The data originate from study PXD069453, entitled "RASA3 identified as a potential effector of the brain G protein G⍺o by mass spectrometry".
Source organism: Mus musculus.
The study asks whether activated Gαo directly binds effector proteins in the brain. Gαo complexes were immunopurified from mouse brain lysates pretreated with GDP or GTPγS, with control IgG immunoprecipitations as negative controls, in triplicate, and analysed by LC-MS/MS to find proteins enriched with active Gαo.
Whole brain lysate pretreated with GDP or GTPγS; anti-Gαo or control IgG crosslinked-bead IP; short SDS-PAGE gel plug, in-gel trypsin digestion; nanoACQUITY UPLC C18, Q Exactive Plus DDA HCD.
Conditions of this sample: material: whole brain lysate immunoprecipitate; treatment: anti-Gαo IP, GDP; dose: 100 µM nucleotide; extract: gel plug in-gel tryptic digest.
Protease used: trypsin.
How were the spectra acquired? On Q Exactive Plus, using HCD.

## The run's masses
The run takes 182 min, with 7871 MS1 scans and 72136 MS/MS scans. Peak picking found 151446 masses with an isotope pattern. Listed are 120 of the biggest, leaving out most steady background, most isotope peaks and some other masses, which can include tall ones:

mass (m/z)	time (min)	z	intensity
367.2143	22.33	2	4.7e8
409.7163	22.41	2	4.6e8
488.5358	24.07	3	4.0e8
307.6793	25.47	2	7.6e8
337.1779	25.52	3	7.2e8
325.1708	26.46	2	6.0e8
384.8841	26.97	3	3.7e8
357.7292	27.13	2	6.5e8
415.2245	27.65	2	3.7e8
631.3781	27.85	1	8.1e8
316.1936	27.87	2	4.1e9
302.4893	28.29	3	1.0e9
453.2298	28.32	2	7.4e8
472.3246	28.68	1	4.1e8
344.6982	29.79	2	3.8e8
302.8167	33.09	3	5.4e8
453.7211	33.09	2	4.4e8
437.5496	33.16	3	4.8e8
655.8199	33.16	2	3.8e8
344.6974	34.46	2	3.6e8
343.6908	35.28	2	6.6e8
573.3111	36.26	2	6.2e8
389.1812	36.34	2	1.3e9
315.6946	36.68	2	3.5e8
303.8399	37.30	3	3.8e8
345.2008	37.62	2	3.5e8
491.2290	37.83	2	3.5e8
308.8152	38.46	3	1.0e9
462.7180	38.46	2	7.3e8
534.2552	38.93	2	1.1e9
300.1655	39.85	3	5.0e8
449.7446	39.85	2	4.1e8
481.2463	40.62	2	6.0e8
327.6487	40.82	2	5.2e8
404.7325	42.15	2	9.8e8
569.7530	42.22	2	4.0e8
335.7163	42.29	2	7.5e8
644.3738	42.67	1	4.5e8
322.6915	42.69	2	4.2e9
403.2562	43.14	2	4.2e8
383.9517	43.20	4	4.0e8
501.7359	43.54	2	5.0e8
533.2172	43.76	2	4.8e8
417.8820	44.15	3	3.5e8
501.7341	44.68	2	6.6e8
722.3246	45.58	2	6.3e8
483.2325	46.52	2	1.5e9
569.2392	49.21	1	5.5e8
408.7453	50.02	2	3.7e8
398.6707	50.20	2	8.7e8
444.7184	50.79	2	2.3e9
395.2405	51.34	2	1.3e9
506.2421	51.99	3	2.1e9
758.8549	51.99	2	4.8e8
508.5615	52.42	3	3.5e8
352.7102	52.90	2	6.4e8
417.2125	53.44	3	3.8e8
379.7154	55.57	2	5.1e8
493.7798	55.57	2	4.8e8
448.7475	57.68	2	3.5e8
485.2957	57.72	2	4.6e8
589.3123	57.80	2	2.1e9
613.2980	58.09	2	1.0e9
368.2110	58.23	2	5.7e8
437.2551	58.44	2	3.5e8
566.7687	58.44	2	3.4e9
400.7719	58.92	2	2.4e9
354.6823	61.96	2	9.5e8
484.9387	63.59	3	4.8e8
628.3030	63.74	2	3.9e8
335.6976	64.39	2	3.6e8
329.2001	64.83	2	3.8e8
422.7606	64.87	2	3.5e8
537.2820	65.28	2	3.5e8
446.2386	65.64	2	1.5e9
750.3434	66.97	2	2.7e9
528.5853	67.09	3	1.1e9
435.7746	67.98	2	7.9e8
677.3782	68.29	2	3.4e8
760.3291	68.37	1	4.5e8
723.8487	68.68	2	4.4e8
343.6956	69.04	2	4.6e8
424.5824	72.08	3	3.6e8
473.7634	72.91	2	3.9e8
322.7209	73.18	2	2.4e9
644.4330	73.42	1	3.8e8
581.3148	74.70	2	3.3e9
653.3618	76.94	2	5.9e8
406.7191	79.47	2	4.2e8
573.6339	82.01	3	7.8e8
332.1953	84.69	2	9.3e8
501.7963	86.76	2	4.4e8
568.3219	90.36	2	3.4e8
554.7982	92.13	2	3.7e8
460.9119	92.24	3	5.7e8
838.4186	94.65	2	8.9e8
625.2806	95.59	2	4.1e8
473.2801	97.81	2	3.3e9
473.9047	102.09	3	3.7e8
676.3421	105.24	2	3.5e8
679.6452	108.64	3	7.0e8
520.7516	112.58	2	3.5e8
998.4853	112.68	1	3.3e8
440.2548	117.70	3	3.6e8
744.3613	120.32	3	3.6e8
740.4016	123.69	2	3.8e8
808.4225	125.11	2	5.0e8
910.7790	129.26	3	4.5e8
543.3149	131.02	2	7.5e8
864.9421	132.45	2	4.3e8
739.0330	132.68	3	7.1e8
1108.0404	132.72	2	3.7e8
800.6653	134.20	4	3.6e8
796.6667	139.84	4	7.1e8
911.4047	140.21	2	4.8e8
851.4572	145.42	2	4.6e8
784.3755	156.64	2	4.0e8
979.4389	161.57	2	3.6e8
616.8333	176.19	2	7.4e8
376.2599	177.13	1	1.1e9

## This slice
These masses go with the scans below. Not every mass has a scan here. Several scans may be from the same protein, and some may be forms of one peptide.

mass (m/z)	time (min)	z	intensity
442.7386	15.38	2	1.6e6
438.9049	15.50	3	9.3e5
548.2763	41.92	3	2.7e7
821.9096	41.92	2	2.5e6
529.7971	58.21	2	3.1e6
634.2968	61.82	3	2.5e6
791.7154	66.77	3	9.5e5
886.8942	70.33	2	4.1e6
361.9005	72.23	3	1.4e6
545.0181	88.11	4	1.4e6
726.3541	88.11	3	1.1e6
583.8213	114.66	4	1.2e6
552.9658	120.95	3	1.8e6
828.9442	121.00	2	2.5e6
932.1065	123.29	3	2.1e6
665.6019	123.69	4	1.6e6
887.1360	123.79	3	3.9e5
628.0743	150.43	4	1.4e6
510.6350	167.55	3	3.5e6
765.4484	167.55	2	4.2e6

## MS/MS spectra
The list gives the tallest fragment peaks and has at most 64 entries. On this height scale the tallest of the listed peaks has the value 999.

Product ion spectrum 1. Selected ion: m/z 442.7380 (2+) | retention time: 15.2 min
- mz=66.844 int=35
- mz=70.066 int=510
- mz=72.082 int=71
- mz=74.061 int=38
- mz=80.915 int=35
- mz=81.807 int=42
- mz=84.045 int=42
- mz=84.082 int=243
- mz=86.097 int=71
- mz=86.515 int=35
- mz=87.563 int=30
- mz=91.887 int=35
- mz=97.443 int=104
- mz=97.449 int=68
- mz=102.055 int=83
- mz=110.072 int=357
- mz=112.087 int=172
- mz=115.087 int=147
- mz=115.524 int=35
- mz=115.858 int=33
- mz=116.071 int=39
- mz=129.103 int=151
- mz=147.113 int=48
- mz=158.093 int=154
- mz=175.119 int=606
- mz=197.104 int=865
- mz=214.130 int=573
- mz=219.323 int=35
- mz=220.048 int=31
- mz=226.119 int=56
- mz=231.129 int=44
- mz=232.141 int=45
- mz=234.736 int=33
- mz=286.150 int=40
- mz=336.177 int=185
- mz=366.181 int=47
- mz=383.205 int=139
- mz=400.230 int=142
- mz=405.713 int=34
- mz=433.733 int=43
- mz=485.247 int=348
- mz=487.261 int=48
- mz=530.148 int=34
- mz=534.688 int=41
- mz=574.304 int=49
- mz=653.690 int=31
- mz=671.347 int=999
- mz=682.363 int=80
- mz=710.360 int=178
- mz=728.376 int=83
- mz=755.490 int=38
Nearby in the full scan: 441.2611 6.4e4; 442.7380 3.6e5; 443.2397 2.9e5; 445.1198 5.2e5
Top candidate: GRPSSPQR - 99%
Ions assigned: y6 (671.347); b2-NH3 (197.104); y1 (175.119); b2 (214.130); imm(P) (70.066); b5 (485.247); y6 2+ (336.177); b7 (710.360); imm(R-NH3) (112.087); y1-NH3 (158.093); y3 (400.230); y3-NH3 (383.205); a7 (682.363); internal-PQ (226.119); y4 (487.261); p-H2O 2+ (433.733); imm(Q-NH3) (84.045); y2-NH3 (286.150); y7-NH3 2+ (405.713)

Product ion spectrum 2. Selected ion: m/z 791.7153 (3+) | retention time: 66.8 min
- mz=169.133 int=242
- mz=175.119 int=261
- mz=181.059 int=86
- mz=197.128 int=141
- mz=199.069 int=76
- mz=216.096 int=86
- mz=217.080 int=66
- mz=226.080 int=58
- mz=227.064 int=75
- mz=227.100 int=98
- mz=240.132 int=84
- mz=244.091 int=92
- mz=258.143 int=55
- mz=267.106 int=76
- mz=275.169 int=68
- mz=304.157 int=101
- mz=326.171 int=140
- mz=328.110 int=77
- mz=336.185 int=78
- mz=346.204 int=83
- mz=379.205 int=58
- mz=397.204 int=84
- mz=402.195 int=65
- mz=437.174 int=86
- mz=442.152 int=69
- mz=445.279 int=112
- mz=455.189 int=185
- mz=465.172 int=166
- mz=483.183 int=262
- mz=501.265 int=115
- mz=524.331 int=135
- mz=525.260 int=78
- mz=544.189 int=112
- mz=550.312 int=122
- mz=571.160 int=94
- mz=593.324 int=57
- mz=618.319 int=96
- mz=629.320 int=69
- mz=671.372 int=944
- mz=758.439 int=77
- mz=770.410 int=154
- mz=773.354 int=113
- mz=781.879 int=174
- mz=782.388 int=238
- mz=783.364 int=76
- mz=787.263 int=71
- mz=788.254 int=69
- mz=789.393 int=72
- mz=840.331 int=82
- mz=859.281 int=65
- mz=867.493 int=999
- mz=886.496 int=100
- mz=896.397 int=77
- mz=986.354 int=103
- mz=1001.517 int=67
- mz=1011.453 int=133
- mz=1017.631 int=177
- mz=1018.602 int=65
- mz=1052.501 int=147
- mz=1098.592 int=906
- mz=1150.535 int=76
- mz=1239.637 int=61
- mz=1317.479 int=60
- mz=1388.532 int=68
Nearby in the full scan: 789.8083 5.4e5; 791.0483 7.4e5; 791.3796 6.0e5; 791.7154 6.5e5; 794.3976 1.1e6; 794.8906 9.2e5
Top candidate: QDTDTEDAQKSDAVPVPEVAQK picked at isotope +2 - 90%
Ions assigned: y8 (867.493); y6 (671.372); internal-VPE (326.171); b5-NH3 (544.189); y4 (445.279); b9-H2O (986.354); b2 (244.091); a2 (216.096); internal-PEVA (397.204); y3 (346.204); y6 2+ (336.185); internal-PEVAQ (525.260); b3-NH3 (328.110); b2-NH3 (227.064); b7-H2O (787.263); b7-NH3 (788.254); b4-H2O (442.152); b13-NH3 (1388.532); y2 (275.169); internal-KSDA (402.195); b8-NH3 (859.281); y12 (1239.637); b12-NH3 (1317.479); b2-H2O (226.080); internal-PVPEVA (593.324); y2-NH3 (258.143)

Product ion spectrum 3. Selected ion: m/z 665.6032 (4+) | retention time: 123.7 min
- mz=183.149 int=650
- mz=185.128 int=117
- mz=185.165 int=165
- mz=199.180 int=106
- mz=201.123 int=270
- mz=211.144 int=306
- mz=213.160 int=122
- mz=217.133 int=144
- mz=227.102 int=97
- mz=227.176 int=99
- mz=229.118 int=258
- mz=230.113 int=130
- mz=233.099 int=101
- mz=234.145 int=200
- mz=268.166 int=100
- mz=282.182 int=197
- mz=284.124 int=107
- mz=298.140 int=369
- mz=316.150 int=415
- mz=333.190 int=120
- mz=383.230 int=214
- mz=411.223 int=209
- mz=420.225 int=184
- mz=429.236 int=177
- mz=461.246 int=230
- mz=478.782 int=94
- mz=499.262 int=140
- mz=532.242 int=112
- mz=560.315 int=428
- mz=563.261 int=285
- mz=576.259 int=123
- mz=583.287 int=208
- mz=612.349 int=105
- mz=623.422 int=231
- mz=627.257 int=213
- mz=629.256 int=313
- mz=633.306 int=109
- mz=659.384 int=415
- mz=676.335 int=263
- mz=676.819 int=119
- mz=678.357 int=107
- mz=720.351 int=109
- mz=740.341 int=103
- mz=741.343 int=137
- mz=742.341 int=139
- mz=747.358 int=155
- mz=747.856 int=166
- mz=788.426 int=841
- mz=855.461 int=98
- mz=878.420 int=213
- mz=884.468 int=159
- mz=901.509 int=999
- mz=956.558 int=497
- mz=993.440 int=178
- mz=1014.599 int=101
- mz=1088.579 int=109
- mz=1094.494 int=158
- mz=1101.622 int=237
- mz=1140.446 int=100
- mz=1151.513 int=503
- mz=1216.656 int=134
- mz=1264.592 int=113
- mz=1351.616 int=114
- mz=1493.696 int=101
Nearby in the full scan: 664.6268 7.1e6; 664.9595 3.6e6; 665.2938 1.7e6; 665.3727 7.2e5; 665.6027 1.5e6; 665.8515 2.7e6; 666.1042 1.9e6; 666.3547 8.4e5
Top candidate: KKGPLVFGEPIAASLGTDGTHYWSK - 99%
Ions assigned: y10 (1151.513); b9 (956.558); b6 (623.422); y7 (878.420); internal-EPIA (411.223); y4 (583.287); y2 (234.145); internal-PIA (282.182); y3 (420.225); y8 (993.440); y14 2+ iso1 (747.856); y9 (1094.494); y14 2+ (747.358); internal-AAS (230.113); y10 2+ (576.259); y12 (1351.616); y11 (1264.592); y5 (720.351); internal-GEP (284.124); y14 (1493.696); internal-GPL (268.166); b9 2+ (478.782)

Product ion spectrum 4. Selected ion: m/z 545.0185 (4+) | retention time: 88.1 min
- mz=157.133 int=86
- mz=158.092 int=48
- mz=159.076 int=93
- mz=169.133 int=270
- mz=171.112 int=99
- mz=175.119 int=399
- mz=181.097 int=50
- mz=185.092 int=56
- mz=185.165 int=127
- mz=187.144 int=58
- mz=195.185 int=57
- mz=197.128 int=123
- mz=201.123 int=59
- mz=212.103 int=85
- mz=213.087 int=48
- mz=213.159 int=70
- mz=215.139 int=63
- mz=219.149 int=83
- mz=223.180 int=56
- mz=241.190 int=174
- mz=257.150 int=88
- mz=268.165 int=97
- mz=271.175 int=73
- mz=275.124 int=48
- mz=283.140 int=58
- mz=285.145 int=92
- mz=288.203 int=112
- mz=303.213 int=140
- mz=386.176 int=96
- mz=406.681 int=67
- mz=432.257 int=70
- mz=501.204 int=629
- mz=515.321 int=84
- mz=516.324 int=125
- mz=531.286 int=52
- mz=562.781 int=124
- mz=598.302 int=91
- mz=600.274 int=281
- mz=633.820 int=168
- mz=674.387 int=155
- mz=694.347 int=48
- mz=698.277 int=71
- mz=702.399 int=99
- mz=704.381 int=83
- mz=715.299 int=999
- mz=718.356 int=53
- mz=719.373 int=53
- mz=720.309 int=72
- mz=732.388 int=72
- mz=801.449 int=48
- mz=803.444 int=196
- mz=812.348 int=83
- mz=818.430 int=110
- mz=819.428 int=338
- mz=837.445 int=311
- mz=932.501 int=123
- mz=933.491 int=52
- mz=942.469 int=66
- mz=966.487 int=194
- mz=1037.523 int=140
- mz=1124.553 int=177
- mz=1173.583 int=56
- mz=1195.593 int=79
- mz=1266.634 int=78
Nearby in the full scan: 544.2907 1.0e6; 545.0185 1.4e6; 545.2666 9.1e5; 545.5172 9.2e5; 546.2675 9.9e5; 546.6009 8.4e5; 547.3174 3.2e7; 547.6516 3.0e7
Top candidate: RNDDVDPVAASAEYELEKR - 99%
Ions assigned: b6 (715.299); b4 (501.204); y1 (175.119); y6-H2O (819.428); y6 (837.445); b5 (600.274); internal-PV-CO (169.133); y7 (966.487); y9 (1124.553); y11 2+ (633.820); y5 (674.387); y2 (303.213); y8 (1037.523); y9 2+ (562.781); internal-PV (197.128); internal-VA (171.112); internal-PVA (268.165); b3 (386.176); internal-AS (159.076); y10 2+ (598.302); b7 (812.348); y10 (1195.593); y11 (1266.634); b6-NH3 (698.277); y3 (432.257); b7 2+ (406.681); internal-DP-CO (185.092); y1-NH3 (158.092); internal-DP (213.087)

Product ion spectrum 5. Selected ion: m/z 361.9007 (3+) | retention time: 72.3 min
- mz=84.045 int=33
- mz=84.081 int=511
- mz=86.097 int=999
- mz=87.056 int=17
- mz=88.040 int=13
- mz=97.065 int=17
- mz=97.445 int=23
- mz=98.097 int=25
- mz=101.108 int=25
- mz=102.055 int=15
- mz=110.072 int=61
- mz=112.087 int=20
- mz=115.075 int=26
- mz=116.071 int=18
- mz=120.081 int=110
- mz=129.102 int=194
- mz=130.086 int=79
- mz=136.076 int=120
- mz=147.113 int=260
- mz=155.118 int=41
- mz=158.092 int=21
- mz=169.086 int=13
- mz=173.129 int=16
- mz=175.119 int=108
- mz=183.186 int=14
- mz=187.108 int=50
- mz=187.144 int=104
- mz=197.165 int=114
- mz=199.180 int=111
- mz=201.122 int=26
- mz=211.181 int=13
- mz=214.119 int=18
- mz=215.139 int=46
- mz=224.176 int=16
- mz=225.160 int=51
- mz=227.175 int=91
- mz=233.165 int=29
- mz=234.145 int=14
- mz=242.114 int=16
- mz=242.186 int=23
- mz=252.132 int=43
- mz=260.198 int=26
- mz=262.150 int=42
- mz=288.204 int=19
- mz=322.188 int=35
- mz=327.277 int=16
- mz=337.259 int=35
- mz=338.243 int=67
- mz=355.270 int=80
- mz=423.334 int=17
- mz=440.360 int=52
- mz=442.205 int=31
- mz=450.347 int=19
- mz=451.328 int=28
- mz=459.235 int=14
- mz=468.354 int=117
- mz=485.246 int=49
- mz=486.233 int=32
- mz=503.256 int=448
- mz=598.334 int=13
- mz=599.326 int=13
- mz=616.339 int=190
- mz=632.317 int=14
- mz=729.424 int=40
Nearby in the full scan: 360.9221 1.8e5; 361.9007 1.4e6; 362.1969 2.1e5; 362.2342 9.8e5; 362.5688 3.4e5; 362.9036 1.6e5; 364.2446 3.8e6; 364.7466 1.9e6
Top candidate: LKILQAELR - 98%
Ions assigned: imm(L/I) (86.097); imm(K-NH3) (84.081); y5 (616.339); b4 (468.354); y1 (175.119); b3 (355.270); b3-NH3 (338.243); a4 (440.360); b2-NH3 (225.160); y6 (729.424); b3-H2O (337.259); imm(E-H2O) (84.045); b4-NH3 (451.328); imm(K) (101.108); b2 (242.186); y1-NH3 (158.092); imm(R-NH3) (112.087); b4-H2O (450.347); y2 (288.204); a3 (327.277); b2-H2O (224.176); imm(E) (102.055); y5-H2O (598.334)

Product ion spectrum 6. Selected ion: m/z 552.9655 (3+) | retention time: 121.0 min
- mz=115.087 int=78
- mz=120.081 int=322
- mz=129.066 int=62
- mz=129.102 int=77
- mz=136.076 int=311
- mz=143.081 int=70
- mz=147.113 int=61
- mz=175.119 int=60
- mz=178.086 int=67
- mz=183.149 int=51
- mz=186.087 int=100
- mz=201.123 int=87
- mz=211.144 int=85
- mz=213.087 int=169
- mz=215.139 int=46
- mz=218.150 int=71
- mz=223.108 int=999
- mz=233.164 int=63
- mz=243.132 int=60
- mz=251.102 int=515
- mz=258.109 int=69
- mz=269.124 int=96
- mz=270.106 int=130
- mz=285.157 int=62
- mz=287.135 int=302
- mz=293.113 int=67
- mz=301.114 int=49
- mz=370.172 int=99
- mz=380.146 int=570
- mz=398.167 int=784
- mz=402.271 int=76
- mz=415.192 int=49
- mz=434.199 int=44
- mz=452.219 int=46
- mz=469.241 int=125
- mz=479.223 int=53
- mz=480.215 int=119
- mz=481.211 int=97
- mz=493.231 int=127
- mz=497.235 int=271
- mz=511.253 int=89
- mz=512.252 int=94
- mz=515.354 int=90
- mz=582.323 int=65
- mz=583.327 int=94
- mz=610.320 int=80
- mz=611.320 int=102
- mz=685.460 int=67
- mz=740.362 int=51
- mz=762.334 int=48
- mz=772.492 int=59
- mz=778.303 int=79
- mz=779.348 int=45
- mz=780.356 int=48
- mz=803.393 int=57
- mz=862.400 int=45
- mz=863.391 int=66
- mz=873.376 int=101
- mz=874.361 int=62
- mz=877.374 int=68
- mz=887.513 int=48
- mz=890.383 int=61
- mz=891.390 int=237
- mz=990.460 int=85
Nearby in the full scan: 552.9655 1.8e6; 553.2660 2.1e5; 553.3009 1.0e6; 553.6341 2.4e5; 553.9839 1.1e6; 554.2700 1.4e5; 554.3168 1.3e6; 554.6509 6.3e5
Top candidate: AAAGELQEDSGLLALAK - 90%
Ions assigned: y5 (515.354); y2-NH3 (201.123); a2 (115.087); y1-H2O (129.102); y4 (402.271); y2 (218.150); b2 (143.081); y7 (685.460); y1 (147.113); y8 (772.492); y9 (887.513)

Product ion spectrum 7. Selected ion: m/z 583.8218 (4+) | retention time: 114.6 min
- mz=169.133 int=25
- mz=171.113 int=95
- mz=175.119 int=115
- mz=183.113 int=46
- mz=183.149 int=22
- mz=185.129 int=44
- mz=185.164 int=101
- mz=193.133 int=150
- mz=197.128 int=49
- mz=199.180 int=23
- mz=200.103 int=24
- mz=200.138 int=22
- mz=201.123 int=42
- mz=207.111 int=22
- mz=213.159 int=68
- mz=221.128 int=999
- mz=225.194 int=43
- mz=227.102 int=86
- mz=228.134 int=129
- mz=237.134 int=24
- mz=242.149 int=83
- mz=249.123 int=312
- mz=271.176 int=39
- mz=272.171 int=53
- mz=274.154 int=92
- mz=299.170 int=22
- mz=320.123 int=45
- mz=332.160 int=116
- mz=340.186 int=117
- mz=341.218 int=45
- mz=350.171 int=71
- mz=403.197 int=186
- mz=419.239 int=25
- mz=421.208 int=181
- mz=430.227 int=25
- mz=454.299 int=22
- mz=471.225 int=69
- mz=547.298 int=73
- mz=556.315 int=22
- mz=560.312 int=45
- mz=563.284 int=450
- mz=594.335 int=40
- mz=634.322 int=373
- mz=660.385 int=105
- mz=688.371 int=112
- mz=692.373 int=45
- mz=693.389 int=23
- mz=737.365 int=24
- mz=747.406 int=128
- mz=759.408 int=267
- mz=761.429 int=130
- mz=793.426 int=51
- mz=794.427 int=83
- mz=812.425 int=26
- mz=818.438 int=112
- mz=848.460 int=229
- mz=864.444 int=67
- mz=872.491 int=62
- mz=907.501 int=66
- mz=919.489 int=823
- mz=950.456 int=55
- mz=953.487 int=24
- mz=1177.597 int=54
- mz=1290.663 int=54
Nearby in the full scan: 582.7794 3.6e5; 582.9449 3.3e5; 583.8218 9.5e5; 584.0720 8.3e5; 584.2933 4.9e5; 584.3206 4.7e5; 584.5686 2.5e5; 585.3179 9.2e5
Top candidate: GLGAVILVHAEN[Deamidated]GDLIAQEQKR - 70%
Ions assigned: y6 (759.408); b3 (228.134); y1 (175.119); y5 (688.371); b2 (171.113); y7 (872.491); y4 (560.312); a4 (271.176); b4 (299.170); a3 (200.138)

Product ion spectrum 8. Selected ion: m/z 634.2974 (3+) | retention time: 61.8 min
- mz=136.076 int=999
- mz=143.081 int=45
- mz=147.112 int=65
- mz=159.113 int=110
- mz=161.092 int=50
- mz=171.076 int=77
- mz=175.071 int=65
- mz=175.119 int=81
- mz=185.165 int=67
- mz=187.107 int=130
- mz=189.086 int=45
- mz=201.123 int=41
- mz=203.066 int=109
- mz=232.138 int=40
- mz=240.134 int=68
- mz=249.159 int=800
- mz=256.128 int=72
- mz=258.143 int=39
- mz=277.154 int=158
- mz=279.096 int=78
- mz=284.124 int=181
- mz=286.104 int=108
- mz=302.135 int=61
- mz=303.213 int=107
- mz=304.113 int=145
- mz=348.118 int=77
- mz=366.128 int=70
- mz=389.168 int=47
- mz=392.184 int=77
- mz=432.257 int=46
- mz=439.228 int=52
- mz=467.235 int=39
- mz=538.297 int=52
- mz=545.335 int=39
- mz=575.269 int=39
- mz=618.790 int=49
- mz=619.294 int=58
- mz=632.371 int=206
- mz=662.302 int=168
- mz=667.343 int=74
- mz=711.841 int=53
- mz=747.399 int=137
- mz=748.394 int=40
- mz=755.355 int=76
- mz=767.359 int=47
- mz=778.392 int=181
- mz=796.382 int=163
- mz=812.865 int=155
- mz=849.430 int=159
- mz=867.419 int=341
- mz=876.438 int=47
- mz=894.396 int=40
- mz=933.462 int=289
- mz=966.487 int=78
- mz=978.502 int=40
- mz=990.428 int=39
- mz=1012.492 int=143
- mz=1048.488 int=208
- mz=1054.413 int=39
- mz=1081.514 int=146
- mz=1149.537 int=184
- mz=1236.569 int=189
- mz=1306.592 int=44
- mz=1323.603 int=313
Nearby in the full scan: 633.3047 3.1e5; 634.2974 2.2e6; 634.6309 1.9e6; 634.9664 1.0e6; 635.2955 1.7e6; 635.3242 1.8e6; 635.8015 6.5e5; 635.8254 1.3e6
Top candidate: LYDSVSSTDGEDSLERK - 99%
Ions assigned: imm(Y) (136.076); a2 (249.159); y12 (1323.603); y8 (933.462); y9 (1048.488); y5 (632.371); y11 (1236.569); y10 (1149.537); internal-DSV-H2O (284.124); y12 2+ (662.302); b2 (277.154); y15 2+ (812.865); internal-STD (304.113); y6 (747.399); internal-SV (187.107); internal-SV-CO (159.113); internal-DS (203.066); internal-STD-H2O (286.104); y2 (303.213); internal-YD (279.096); internal-YDS-H2O (348.118); internal-ST-H2O (171.076); b3 (392.184); y14 2+ (755.355); internal-YDS (366.128); internal-SS (175.071); y1 (147.112); internal-DSV (302.135); y11 2+ iso1 (619.294); y13 2+ (711.841); internal-ST-CO (161.092); y11 2+ (618.790); y7 (876.438); internal-DSVS (389.168); y3 (432.257); internal-ST (189.086); internal-SL (201.123); y16 2+ (894.396); y10 2+ (575.269); y4 (545.335); y8 2+ (467.235)

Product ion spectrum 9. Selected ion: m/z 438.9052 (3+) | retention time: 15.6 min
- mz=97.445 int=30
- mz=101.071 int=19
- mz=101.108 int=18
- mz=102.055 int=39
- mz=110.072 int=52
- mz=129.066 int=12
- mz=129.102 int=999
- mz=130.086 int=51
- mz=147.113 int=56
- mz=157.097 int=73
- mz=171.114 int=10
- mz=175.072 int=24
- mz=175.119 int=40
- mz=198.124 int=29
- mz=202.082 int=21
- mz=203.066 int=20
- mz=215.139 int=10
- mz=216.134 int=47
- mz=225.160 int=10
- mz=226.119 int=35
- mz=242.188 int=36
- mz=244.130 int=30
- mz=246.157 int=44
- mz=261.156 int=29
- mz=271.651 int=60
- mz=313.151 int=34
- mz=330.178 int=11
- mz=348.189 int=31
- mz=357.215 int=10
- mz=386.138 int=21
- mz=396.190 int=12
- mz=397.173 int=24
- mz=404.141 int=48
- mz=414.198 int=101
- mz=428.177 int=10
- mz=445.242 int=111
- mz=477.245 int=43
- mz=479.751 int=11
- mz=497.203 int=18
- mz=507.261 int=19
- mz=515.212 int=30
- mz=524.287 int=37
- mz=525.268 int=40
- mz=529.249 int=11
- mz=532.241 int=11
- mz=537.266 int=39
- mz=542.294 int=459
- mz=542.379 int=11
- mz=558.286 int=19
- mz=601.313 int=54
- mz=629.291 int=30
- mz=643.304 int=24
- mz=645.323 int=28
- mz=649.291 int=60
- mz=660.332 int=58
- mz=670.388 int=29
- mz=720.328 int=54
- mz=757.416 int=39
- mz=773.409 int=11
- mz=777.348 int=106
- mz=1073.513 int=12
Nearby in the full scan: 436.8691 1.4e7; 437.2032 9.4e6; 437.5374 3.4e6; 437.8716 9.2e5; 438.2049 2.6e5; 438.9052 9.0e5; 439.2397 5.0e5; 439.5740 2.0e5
Top candidate: LKDSNSKPPSNK - 99%
Ions assigned: y1-H2O (129.102); y5 (542.294); y4 (445.242); y5 2+ (271.651); y1 (147.113); y11 2+ (601.313); y1-NH3 (130.086); internal-DSNS (404.141); y5-NH3 (525.268); y10 2+ (537.266); y7 (757.416); y5-H2O (524.287); b2 (242.188); y3 (348.189); y2-NH3 (244.130); y2 (261.156); y6 (670.388); b6 (645.323); b5 (558.286); imm(K) (101.108); y10 (1073.513); internal-PPSN (396.190); y3-H2O (330.178); y9 2+ (479.751); b7 (773.409); b2-NH3 (225.160); b3 (357.215)

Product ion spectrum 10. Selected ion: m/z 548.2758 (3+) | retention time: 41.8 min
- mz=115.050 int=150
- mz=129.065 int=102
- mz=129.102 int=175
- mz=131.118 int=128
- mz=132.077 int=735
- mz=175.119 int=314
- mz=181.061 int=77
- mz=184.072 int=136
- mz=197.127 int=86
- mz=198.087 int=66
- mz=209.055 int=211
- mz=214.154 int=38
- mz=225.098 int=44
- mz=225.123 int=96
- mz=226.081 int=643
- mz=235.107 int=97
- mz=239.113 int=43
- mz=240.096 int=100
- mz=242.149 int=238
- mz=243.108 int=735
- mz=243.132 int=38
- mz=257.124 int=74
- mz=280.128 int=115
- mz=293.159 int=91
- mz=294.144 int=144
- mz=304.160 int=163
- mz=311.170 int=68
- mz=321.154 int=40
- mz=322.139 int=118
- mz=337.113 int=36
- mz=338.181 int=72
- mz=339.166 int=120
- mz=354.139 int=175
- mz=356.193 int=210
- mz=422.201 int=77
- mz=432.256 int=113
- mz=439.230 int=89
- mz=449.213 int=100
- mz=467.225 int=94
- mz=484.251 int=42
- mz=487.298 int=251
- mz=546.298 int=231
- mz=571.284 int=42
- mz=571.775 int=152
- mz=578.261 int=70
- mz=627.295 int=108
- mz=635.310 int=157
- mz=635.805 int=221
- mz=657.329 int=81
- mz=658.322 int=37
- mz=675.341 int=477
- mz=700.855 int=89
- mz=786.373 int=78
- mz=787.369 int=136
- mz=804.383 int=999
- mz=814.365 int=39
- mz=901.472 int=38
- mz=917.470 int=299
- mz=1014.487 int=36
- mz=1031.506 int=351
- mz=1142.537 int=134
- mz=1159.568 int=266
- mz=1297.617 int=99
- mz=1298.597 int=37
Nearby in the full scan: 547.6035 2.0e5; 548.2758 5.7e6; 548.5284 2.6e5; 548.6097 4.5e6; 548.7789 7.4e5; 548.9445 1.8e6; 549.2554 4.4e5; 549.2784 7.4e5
Top candidate: NQLQQNIEENKER - 99%
Ions assigned: y6 (804.383); b2 (243.108); b2-NH3 (226.081); y5 (675.341); y8 (1031.506); y1 (175.119); y7 (917.470); y9 (1159.568); internal-QL (242.149); y4 (546.298); y10-NH3 2+ (635.805); b3 (356.193); y2 (304.160); y10-H2O 2+ (635.310); y9-NH3 2+ (571.775); y9-NH3 (1142.537); b3-NH3 (339.166); y3 (432.256); internal-IE-H2O (225.123); b4-NH3 (467.225); y11 2+ (700.855); y5-H2O (657.329); y6-H2O (786.373); internal-QQ (257.124); b2-H2O (225.098); b4 (484.251); y9-H2O 2+ (571.284); internal-QL-CO (214.154); internal-IE (243.132); y8-NH3 (1014.487)

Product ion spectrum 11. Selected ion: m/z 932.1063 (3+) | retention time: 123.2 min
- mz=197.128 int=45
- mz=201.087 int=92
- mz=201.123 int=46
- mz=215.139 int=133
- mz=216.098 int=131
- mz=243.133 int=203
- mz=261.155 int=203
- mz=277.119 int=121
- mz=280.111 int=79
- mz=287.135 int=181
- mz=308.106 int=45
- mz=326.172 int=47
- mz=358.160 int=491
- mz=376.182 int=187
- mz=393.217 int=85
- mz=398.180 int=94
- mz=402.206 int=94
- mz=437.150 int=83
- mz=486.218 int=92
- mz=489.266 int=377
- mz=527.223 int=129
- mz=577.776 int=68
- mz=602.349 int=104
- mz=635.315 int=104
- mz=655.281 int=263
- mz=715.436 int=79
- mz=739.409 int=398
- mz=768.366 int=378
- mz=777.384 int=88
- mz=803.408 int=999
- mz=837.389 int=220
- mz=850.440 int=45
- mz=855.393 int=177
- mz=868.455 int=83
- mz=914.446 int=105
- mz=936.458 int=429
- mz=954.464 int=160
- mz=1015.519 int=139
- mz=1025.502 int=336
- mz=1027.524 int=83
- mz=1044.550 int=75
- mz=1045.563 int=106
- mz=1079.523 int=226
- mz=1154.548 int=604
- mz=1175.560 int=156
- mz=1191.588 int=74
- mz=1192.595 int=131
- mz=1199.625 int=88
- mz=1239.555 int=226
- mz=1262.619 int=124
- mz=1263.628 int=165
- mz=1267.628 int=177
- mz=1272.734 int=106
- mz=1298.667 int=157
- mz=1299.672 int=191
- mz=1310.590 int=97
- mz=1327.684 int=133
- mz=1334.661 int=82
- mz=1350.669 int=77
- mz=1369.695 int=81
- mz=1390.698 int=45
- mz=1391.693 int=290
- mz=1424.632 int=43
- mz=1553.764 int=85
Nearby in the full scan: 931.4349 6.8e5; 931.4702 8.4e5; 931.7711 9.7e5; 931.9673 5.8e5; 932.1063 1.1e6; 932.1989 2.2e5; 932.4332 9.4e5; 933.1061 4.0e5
Top candidate: AYHE[Methyl]QLTVAEITNAC[Carbamidomethyl]FEPANQM[Oxidation]VK - 35%
Ions assigned: y7 (803.408); y7-CH4SO (739.409); y9 (1079.523); y10 (1239.555); y10-CH4SO (1175.560); y9-CH4SO (1015.519); y8-H2O (914.446); y5 (635.315); y11 (1310.590); y7 2+ (402.206); y3 (393.217); y8-CH4SO (868.455); b9 (1027.524); y12 (1424.632)

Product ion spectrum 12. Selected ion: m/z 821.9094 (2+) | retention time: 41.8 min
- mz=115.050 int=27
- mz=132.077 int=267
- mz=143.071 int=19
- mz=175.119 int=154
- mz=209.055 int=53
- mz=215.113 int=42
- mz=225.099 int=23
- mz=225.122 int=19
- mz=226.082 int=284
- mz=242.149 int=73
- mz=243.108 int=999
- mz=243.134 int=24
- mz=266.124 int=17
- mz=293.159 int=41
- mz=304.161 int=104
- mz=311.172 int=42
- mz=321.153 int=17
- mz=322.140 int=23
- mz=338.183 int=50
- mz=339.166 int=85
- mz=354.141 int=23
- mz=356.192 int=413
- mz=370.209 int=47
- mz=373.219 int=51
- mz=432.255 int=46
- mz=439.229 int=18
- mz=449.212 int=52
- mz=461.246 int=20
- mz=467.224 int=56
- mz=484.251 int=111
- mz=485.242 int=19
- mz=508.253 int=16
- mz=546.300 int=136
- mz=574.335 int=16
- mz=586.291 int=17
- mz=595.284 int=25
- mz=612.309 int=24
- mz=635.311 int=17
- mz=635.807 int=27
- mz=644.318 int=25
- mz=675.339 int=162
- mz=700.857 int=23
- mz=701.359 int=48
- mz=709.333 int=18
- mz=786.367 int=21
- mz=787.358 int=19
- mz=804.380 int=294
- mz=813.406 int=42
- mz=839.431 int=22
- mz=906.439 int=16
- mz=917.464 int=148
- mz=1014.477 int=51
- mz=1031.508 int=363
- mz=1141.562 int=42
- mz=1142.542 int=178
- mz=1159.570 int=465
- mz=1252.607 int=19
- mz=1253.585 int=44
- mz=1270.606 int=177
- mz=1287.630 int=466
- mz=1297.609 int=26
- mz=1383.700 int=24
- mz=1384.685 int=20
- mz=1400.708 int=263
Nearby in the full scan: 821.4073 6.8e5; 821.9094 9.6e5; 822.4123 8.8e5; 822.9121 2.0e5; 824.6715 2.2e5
Same neutral mass as scan 10, in a different charge state and at about the same time. Recurring here: scan 10's y3, y4, y5, y6, y7, y8, y9 and y11 2+.
Top candidate: NQLQQNIEENKER - 99%
Ions assigned: b2 (243.108); y10 (1287.630); y9 (1159.570); b3 (356.192); y8 (1031.508); y6 (804.380); b2-NH3 (226.082); y11 (1400.708); y9-NH3 (1142.542); y10-NH3 (1270.606); y5 (675.339); y1 (175.119); y7 (917.464); y4 (546.300); b4 (484.251); y2 (304.161); b3-NH3 (339.166); internal-QL (242.149); b4-NH3 (467.224); y8-NH3 (1014.477); b3-H2O (338.183); internal-QLQ (370.209); y3 (432.255); y9-H2O (1141.562); p-NH3 2+ (813.406); a2 (215.113); y10-NH3 2+ (635.807); y10 2+ (644.318); b5-NH3 (595.284); internal-IE (243.134); b5 (612.309); b2-H2O (225.099); y11 2+ (700.857); b7 (839.431); y6-H2O (786.367); internal-IE-H2O (225.122); y6-NH3 (787.358); b6-NH3 (709.333); y10-H2O 2+ (635.311)

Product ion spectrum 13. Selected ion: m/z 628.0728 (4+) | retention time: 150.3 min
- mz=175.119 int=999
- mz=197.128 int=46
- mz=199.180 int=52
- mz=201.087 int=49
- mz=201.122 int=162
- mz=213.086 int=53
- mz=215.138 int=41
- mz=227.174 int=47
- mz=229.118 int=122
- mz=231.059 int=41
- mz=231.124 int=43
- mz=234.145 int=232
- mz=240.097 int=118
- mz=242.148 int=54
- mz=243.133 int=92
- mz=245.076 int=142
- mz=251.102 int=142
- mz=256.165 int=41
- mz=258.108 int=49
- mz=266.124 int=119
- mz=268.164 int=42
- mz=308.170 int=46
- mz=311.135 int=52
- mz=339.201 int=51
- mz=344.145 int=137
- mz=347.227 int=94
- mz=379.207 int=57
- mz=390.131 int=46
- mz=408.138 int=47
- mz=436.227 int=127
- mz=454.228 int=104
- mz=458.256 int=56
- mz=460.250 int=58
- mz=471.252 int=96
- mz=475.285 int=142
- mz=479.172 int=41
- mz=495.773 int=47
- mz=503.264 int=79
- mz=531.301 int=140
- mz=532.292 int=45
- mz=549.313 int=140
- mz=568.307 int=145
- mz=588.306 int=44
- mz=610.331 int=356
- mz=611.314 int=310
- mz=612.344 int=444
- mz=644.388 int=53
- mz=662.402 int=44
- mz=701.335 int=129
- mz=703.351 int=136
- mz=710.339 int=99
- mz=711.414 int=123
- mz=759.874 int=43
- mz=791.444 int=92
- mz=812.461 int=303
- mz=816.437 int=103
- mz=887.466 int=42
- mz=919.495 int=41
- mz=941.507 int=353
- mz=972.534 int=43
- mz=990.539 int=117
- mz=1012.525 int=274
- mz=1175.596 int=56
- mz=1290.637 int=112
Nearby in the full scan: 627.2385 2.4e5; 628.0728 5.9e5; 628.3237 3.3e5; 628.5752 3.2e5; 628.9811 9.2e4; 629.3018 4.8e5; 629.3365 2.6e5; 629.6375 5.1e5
Top candidate: unknown

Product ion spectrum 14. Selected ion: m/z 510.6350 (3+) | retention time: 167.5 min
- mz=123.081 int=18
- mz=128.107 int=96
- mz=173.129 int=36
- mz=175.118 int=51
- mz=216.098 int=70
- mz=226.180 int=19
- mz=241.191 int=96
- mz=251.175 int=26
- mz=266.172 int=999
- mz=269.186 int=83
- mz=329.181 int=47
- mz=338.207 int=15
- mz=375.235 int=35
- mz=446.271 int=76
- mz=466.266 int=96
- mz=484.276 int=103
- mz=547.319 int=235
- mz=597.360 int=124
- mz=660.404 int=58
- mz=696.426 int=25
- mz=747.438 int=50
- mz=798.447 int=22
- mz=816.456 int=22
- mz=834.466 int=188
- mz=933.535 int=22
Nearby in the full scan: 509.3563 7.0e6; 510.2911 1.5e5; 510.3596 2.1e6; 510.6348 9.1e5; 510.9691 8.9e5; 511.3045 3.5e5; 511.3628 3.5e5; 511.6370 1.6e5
Top candidate: [Acetyl]-LISQIVSSITASLR - 85%
Ions assigned: y5 (547.319); y8 (834.466); b5 (597.360); b4 (484.276); a2 (241.191); a1 (128.107); b4-H2O (466.266); b2 (269.186); y4 (446.271); internal-SQ (216.098); y6 (660.404); y1 (175.118); y7 (747.438); internal-ISQ (329.181); y3 (375.235); b2-H2O (251.175); b6 (696.426); y8-H2O (816.456); y9 (933.535); b3-H2O (338.207)

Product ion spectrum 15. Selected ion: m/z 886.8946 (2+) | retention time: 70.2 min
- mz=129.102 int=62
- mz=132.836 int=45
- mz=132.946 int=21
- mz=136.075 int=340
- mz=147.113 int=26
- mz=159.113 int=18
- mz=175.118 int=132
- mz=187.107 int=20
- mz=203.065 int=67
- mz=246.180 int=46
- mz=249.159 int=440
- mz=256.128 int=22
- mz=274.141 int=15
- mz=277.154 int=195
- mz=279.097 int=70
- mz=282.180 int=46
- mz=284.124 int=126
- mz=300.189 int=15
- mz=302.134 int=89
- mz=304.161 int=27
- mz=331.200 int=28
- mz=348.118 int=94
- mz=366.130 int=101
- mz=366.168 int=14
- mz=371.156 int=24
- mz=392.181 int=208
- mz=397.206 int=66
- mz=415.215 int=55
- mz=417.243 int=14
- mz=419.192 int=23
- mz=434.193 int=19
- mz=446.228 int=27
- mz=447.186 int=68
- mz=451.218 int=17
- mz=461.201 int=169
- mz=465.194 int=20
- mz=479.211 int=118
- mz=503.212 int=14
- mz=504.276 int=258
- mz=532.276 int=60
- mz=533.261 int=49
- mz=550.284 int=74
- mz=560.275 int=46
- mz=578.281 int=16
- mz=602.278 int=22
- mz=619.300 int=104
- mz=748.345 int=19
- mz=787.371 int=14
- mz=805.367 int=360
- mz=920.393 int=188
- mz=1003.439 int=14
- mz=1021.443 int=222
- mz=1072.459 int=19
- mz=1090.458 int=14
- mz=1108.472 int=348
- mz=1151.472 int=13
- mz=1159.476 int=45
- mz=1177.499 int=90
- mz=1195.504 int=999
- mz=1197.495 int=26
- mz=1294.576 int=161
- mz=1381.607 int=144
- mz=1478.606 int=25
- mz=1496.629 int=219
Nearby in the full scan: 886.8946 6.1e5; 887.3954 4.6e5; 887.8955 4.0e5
Relative to scan 8, the neutral mass is about 128.10 Da lighter. The peaks in common include that scan's b2 and b3. Moved by the same mass: scan 8's y2 to 175.118 (y1 here), y3 to 304.161 (y2 here), y4 to 417.243 (y3 here), y5 to 504.276 (y4 here), y6 to 619.300 (y5 here).
Top candidate: LYDSVSSTDGEDSLER - 99%
Ions assigned: y11 (1195.504); a2 (249.159); y7 (805.367); y10 (1108.472); imm(Y) (136.075); y4 (504.276); y9 (1021.443); y14 (1496.629); b3 (392.181); b2 (277.154); y8 (920.393); b4-H2O (461.201); y12 (1294.576); y13 (1381.607); y1 (175.118); internal-DSV-H2O (284.124); b4 (479.211); y5 (619.300); internal-YDS (366.130); internal-YDS-H2O (348.118); y11-H2O (1177.499); internal-DSV (302.134); a5 (550.284); internal-YD (279.097); internal-DS (203.065); b5-H2O (560.275); y2 (304.161); internal-SVS-H2O (256.128); y5-NH3 (602.278); internal-YDSV (465.194); internal-SV (187.107); y6 (748.345); internal-SV-CO (159.113); a4 (451.218); b5 (578.281); internal-SVS (274.141); y10-H2O (1090.458); y3 (417.243); y9-H2O (1003.439)

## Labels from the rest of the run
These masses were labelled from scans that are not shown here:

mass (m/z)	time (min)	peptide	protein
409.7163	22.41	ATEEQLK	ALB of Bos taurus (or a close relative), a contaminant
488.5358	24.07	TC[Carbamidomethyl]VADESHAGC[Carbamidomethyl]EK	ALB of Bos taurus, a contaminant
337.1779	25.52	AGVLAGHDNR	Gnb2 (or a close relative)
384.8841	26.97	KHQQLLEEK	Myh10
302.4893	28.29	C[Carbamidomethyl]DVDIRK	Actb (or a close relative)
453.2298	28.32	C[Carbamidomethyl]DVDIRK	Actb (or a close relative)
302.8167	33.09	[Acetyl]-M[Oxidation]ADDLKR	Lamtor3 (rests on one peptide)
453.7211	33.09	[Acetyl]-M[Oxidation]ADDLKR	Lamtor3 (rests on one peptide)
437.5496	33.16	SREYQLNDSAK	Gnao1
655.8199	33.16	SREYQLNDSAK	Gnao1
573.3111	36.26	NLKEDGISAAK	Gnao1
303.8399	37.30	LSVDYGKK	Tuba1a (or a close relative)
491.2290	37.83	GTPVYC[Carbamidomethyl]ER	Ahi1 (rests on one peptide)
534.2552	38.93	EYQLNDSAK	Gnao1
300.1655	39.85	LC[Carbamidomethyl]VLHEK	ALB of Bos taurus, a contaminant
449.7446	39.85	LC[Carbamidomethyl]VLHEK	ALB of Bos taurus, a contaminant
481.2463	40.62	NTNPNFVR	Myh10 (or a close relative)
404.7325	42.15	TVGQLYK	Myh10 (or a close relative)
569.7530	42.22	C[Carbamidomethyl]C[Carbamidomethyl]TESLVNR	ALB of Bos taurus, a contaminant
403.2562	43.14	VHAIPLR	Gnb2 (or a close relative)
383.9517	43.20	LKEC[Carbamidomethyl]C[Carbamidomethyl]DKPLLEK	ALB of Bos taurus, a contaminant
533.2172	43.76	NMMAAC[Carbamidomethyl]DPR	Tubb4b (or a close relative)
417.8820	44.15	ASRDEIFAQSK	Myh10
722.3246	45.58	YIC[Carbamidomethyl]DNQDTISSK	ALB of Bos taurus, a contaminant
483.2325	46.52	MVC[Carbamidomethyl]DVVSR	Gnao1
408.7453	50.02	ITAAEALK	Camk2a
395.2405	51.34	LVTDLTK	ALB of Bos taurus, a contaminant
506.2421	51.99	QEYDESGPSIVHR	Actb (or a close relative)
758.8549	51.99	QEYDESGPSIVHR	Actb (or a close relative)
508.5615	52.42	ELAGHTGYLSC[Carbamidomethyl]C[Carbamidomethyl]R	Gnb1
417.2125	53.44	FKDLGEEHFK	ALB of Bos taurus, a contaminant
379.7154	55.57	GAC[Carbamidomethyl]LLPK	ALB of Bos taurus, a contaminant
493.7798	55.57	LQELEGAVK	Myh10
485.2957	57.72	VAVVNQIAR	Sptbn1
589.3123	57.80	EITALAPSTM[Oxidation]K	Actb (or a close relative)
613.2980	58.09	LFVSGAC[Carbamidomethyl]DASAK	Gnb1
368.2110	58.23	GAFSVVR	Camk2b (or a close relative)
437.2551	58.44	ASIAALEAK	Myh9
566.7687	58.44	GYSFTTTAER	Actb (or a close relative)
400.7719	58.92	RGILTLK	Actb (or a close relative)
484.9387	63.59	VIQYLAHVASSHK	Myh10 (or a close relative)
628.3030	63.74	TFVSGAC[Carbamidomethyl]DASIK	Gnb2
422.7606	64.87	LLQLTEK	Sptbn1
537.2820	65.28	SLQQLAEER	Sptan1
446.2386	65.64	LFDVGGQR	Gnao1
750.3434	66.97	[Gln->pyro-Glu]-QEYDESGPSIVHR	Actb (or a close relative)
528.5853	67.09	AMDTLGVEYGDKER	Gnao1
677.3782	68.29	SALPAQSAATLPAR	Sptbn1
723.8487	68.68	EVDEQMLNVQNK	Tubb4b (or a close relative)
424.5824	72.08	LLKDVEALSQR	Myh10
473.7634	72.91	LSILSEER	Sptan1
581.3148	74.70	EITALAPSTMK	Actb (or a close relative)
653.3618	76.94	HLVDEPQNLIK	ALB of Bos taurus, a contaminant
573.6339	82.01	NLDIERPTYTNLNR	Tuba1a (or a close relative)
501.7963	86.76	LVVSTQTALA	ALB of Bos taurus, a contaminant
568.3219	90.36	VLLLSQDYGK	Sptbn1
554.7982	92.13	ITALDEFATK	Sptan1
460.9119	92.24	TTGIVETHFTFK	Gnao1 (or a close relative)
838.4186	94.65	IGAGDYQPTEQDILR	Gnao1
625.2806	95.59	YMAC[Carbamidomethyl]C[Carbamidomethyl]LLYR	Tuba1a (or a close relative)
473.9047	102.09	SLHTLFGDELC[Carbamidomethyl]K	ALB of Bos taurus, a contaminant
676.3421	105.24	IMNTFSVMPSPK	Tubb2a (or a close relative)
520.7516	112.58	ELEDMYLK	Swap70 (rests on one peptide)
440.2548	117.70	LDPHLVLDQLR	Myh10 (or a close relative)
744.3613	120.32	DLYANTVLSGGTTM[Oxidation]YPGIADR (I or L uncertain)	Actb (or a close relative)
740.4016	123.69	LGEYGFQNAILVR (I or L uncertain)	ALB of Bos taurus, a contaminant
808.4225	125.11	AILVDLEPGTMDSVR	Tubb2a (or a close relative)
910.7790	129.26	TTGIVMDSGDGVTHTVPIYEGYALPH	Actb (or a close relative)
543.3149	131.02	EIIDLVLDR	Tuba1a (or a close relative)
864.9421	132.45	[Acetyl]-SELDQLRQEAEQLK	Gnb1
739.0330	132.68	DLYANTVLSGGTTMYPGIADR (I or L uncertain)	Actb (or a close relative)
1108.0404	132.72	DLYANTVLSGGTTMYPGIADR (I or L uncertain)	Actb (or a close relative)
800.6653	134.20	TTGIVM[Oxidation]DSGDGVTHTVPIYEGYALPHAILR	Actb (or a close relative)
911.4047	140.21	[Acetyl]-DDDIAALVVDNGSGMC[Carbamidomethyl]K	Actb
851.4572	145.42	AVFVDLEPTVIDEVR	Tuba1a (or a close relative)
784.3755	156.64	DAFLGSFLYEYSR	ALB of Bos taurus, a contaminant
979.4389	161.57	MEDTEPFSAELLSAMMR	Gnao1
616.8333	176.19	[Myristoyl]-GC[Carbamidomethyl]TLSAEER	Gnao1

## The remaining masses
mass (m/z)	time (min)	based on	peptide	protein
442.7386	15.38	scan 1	GRPSSPQR	Ppp1r9a
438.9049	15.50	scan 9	LKDSNSKPPSNK	Ppp1r9a
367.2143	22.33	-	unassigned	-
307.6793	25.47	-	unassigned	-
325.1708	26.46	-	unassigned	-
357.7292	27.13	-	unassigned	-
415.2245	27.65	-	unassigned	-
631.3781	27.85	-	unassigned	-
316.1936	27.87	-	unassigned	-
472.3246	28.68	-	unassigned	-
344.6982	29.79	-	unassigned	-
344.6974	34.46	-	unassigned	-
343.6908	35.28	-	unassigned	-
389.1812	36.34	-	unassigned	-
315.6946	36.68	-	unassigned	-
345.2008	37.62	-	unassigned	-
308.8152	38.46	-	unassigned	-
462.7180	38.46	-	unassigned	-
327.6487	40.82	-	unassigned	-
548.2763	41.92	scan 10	NQLQQNIEENKER	Ppp1r9a
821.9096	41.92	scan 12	NQLQQNIEENKER	Ppp1r9a
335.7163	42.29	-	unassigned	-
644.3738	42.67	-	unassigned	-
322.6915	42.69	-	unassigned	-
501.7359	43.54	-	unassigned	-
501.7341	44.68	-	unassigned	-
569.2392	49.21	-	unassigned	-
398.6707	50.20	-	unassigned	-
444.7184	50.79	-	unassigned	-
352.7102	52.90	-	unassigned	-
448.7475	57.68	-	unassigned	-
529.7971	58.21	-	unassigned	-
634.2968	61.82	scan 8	LYDSVSSTDGEDSLERK	Ppp1r9a
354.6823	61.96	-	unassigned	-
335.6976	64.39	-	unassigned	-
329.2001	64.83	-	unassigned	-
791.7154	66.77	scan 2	QDTDTEDAQKSDAVPVPEVAQK picked at isotope +2	Ppp1r9a
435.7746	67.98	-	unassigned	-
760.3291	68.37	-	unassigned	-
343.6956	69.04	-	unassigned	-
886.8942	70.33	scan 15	LYDSVSSTDGEDSLER	Ppp1r9a
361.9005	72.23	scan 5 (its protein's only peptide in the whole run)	LKILQAELR	Tex13a (rests on one peptide)
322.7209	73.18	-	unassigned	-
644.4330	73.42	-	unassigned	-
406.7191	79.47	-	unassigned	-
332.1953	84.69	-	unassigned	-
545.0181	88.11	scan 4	RNDDVDPVAASAEYELEKR	Ppp1r9a
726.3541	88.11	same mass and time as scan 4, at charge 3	RNDDVDPVAASAEYELEKR	Ppp1r9a
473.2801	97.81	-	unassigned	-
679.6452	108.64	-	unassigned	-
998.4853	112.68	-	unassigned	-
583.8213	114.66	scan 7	GLGAVILVHAEN[Deamidated]GDLIAQEQKR (uncertain)	Crmp1, if the peptide is right
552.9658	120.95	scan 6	AAAGELQEDSGLLALAK	Efhd1
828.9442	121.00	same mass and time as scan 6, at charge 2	AAAGELQEDSGLLALAK	Efhd1
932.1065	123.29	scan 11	AYHE[Methyl]QLTVAEITNAC[Carbamidomethyl]FEPANQM[Oxidation]VK (only a guess)	Tuba1c, if the peptide is right
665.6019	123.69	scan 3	KKGPLVFGEPIAASLGTDGTHYWSK	Crmp1
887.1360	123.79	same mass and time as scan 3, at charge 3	KKGPLVFGEPIAASLGTDGTHYWSK	Crmp1
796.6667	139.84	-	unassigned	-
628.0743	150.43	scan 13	unassigned	-
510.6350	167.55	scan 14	[Acetyl]-LISQIVSSITASLR	Tuba1c (or a close relative)
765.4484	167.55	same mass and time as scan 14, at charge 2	[Acetyl]-LISQIVSSITASLR	Tuba1c (or a close relative)
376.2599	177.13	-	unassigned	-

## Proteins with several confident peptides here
- Scans 1, 2, 4, 8, 9, 10, 12 and 15: 7 peptides of Neurabin-1 (Ppp1r9a, H3BJD6). These scans cover residues 91-98, 252-285, 479-497, 717-729 and 904-920 of its 1292 residues.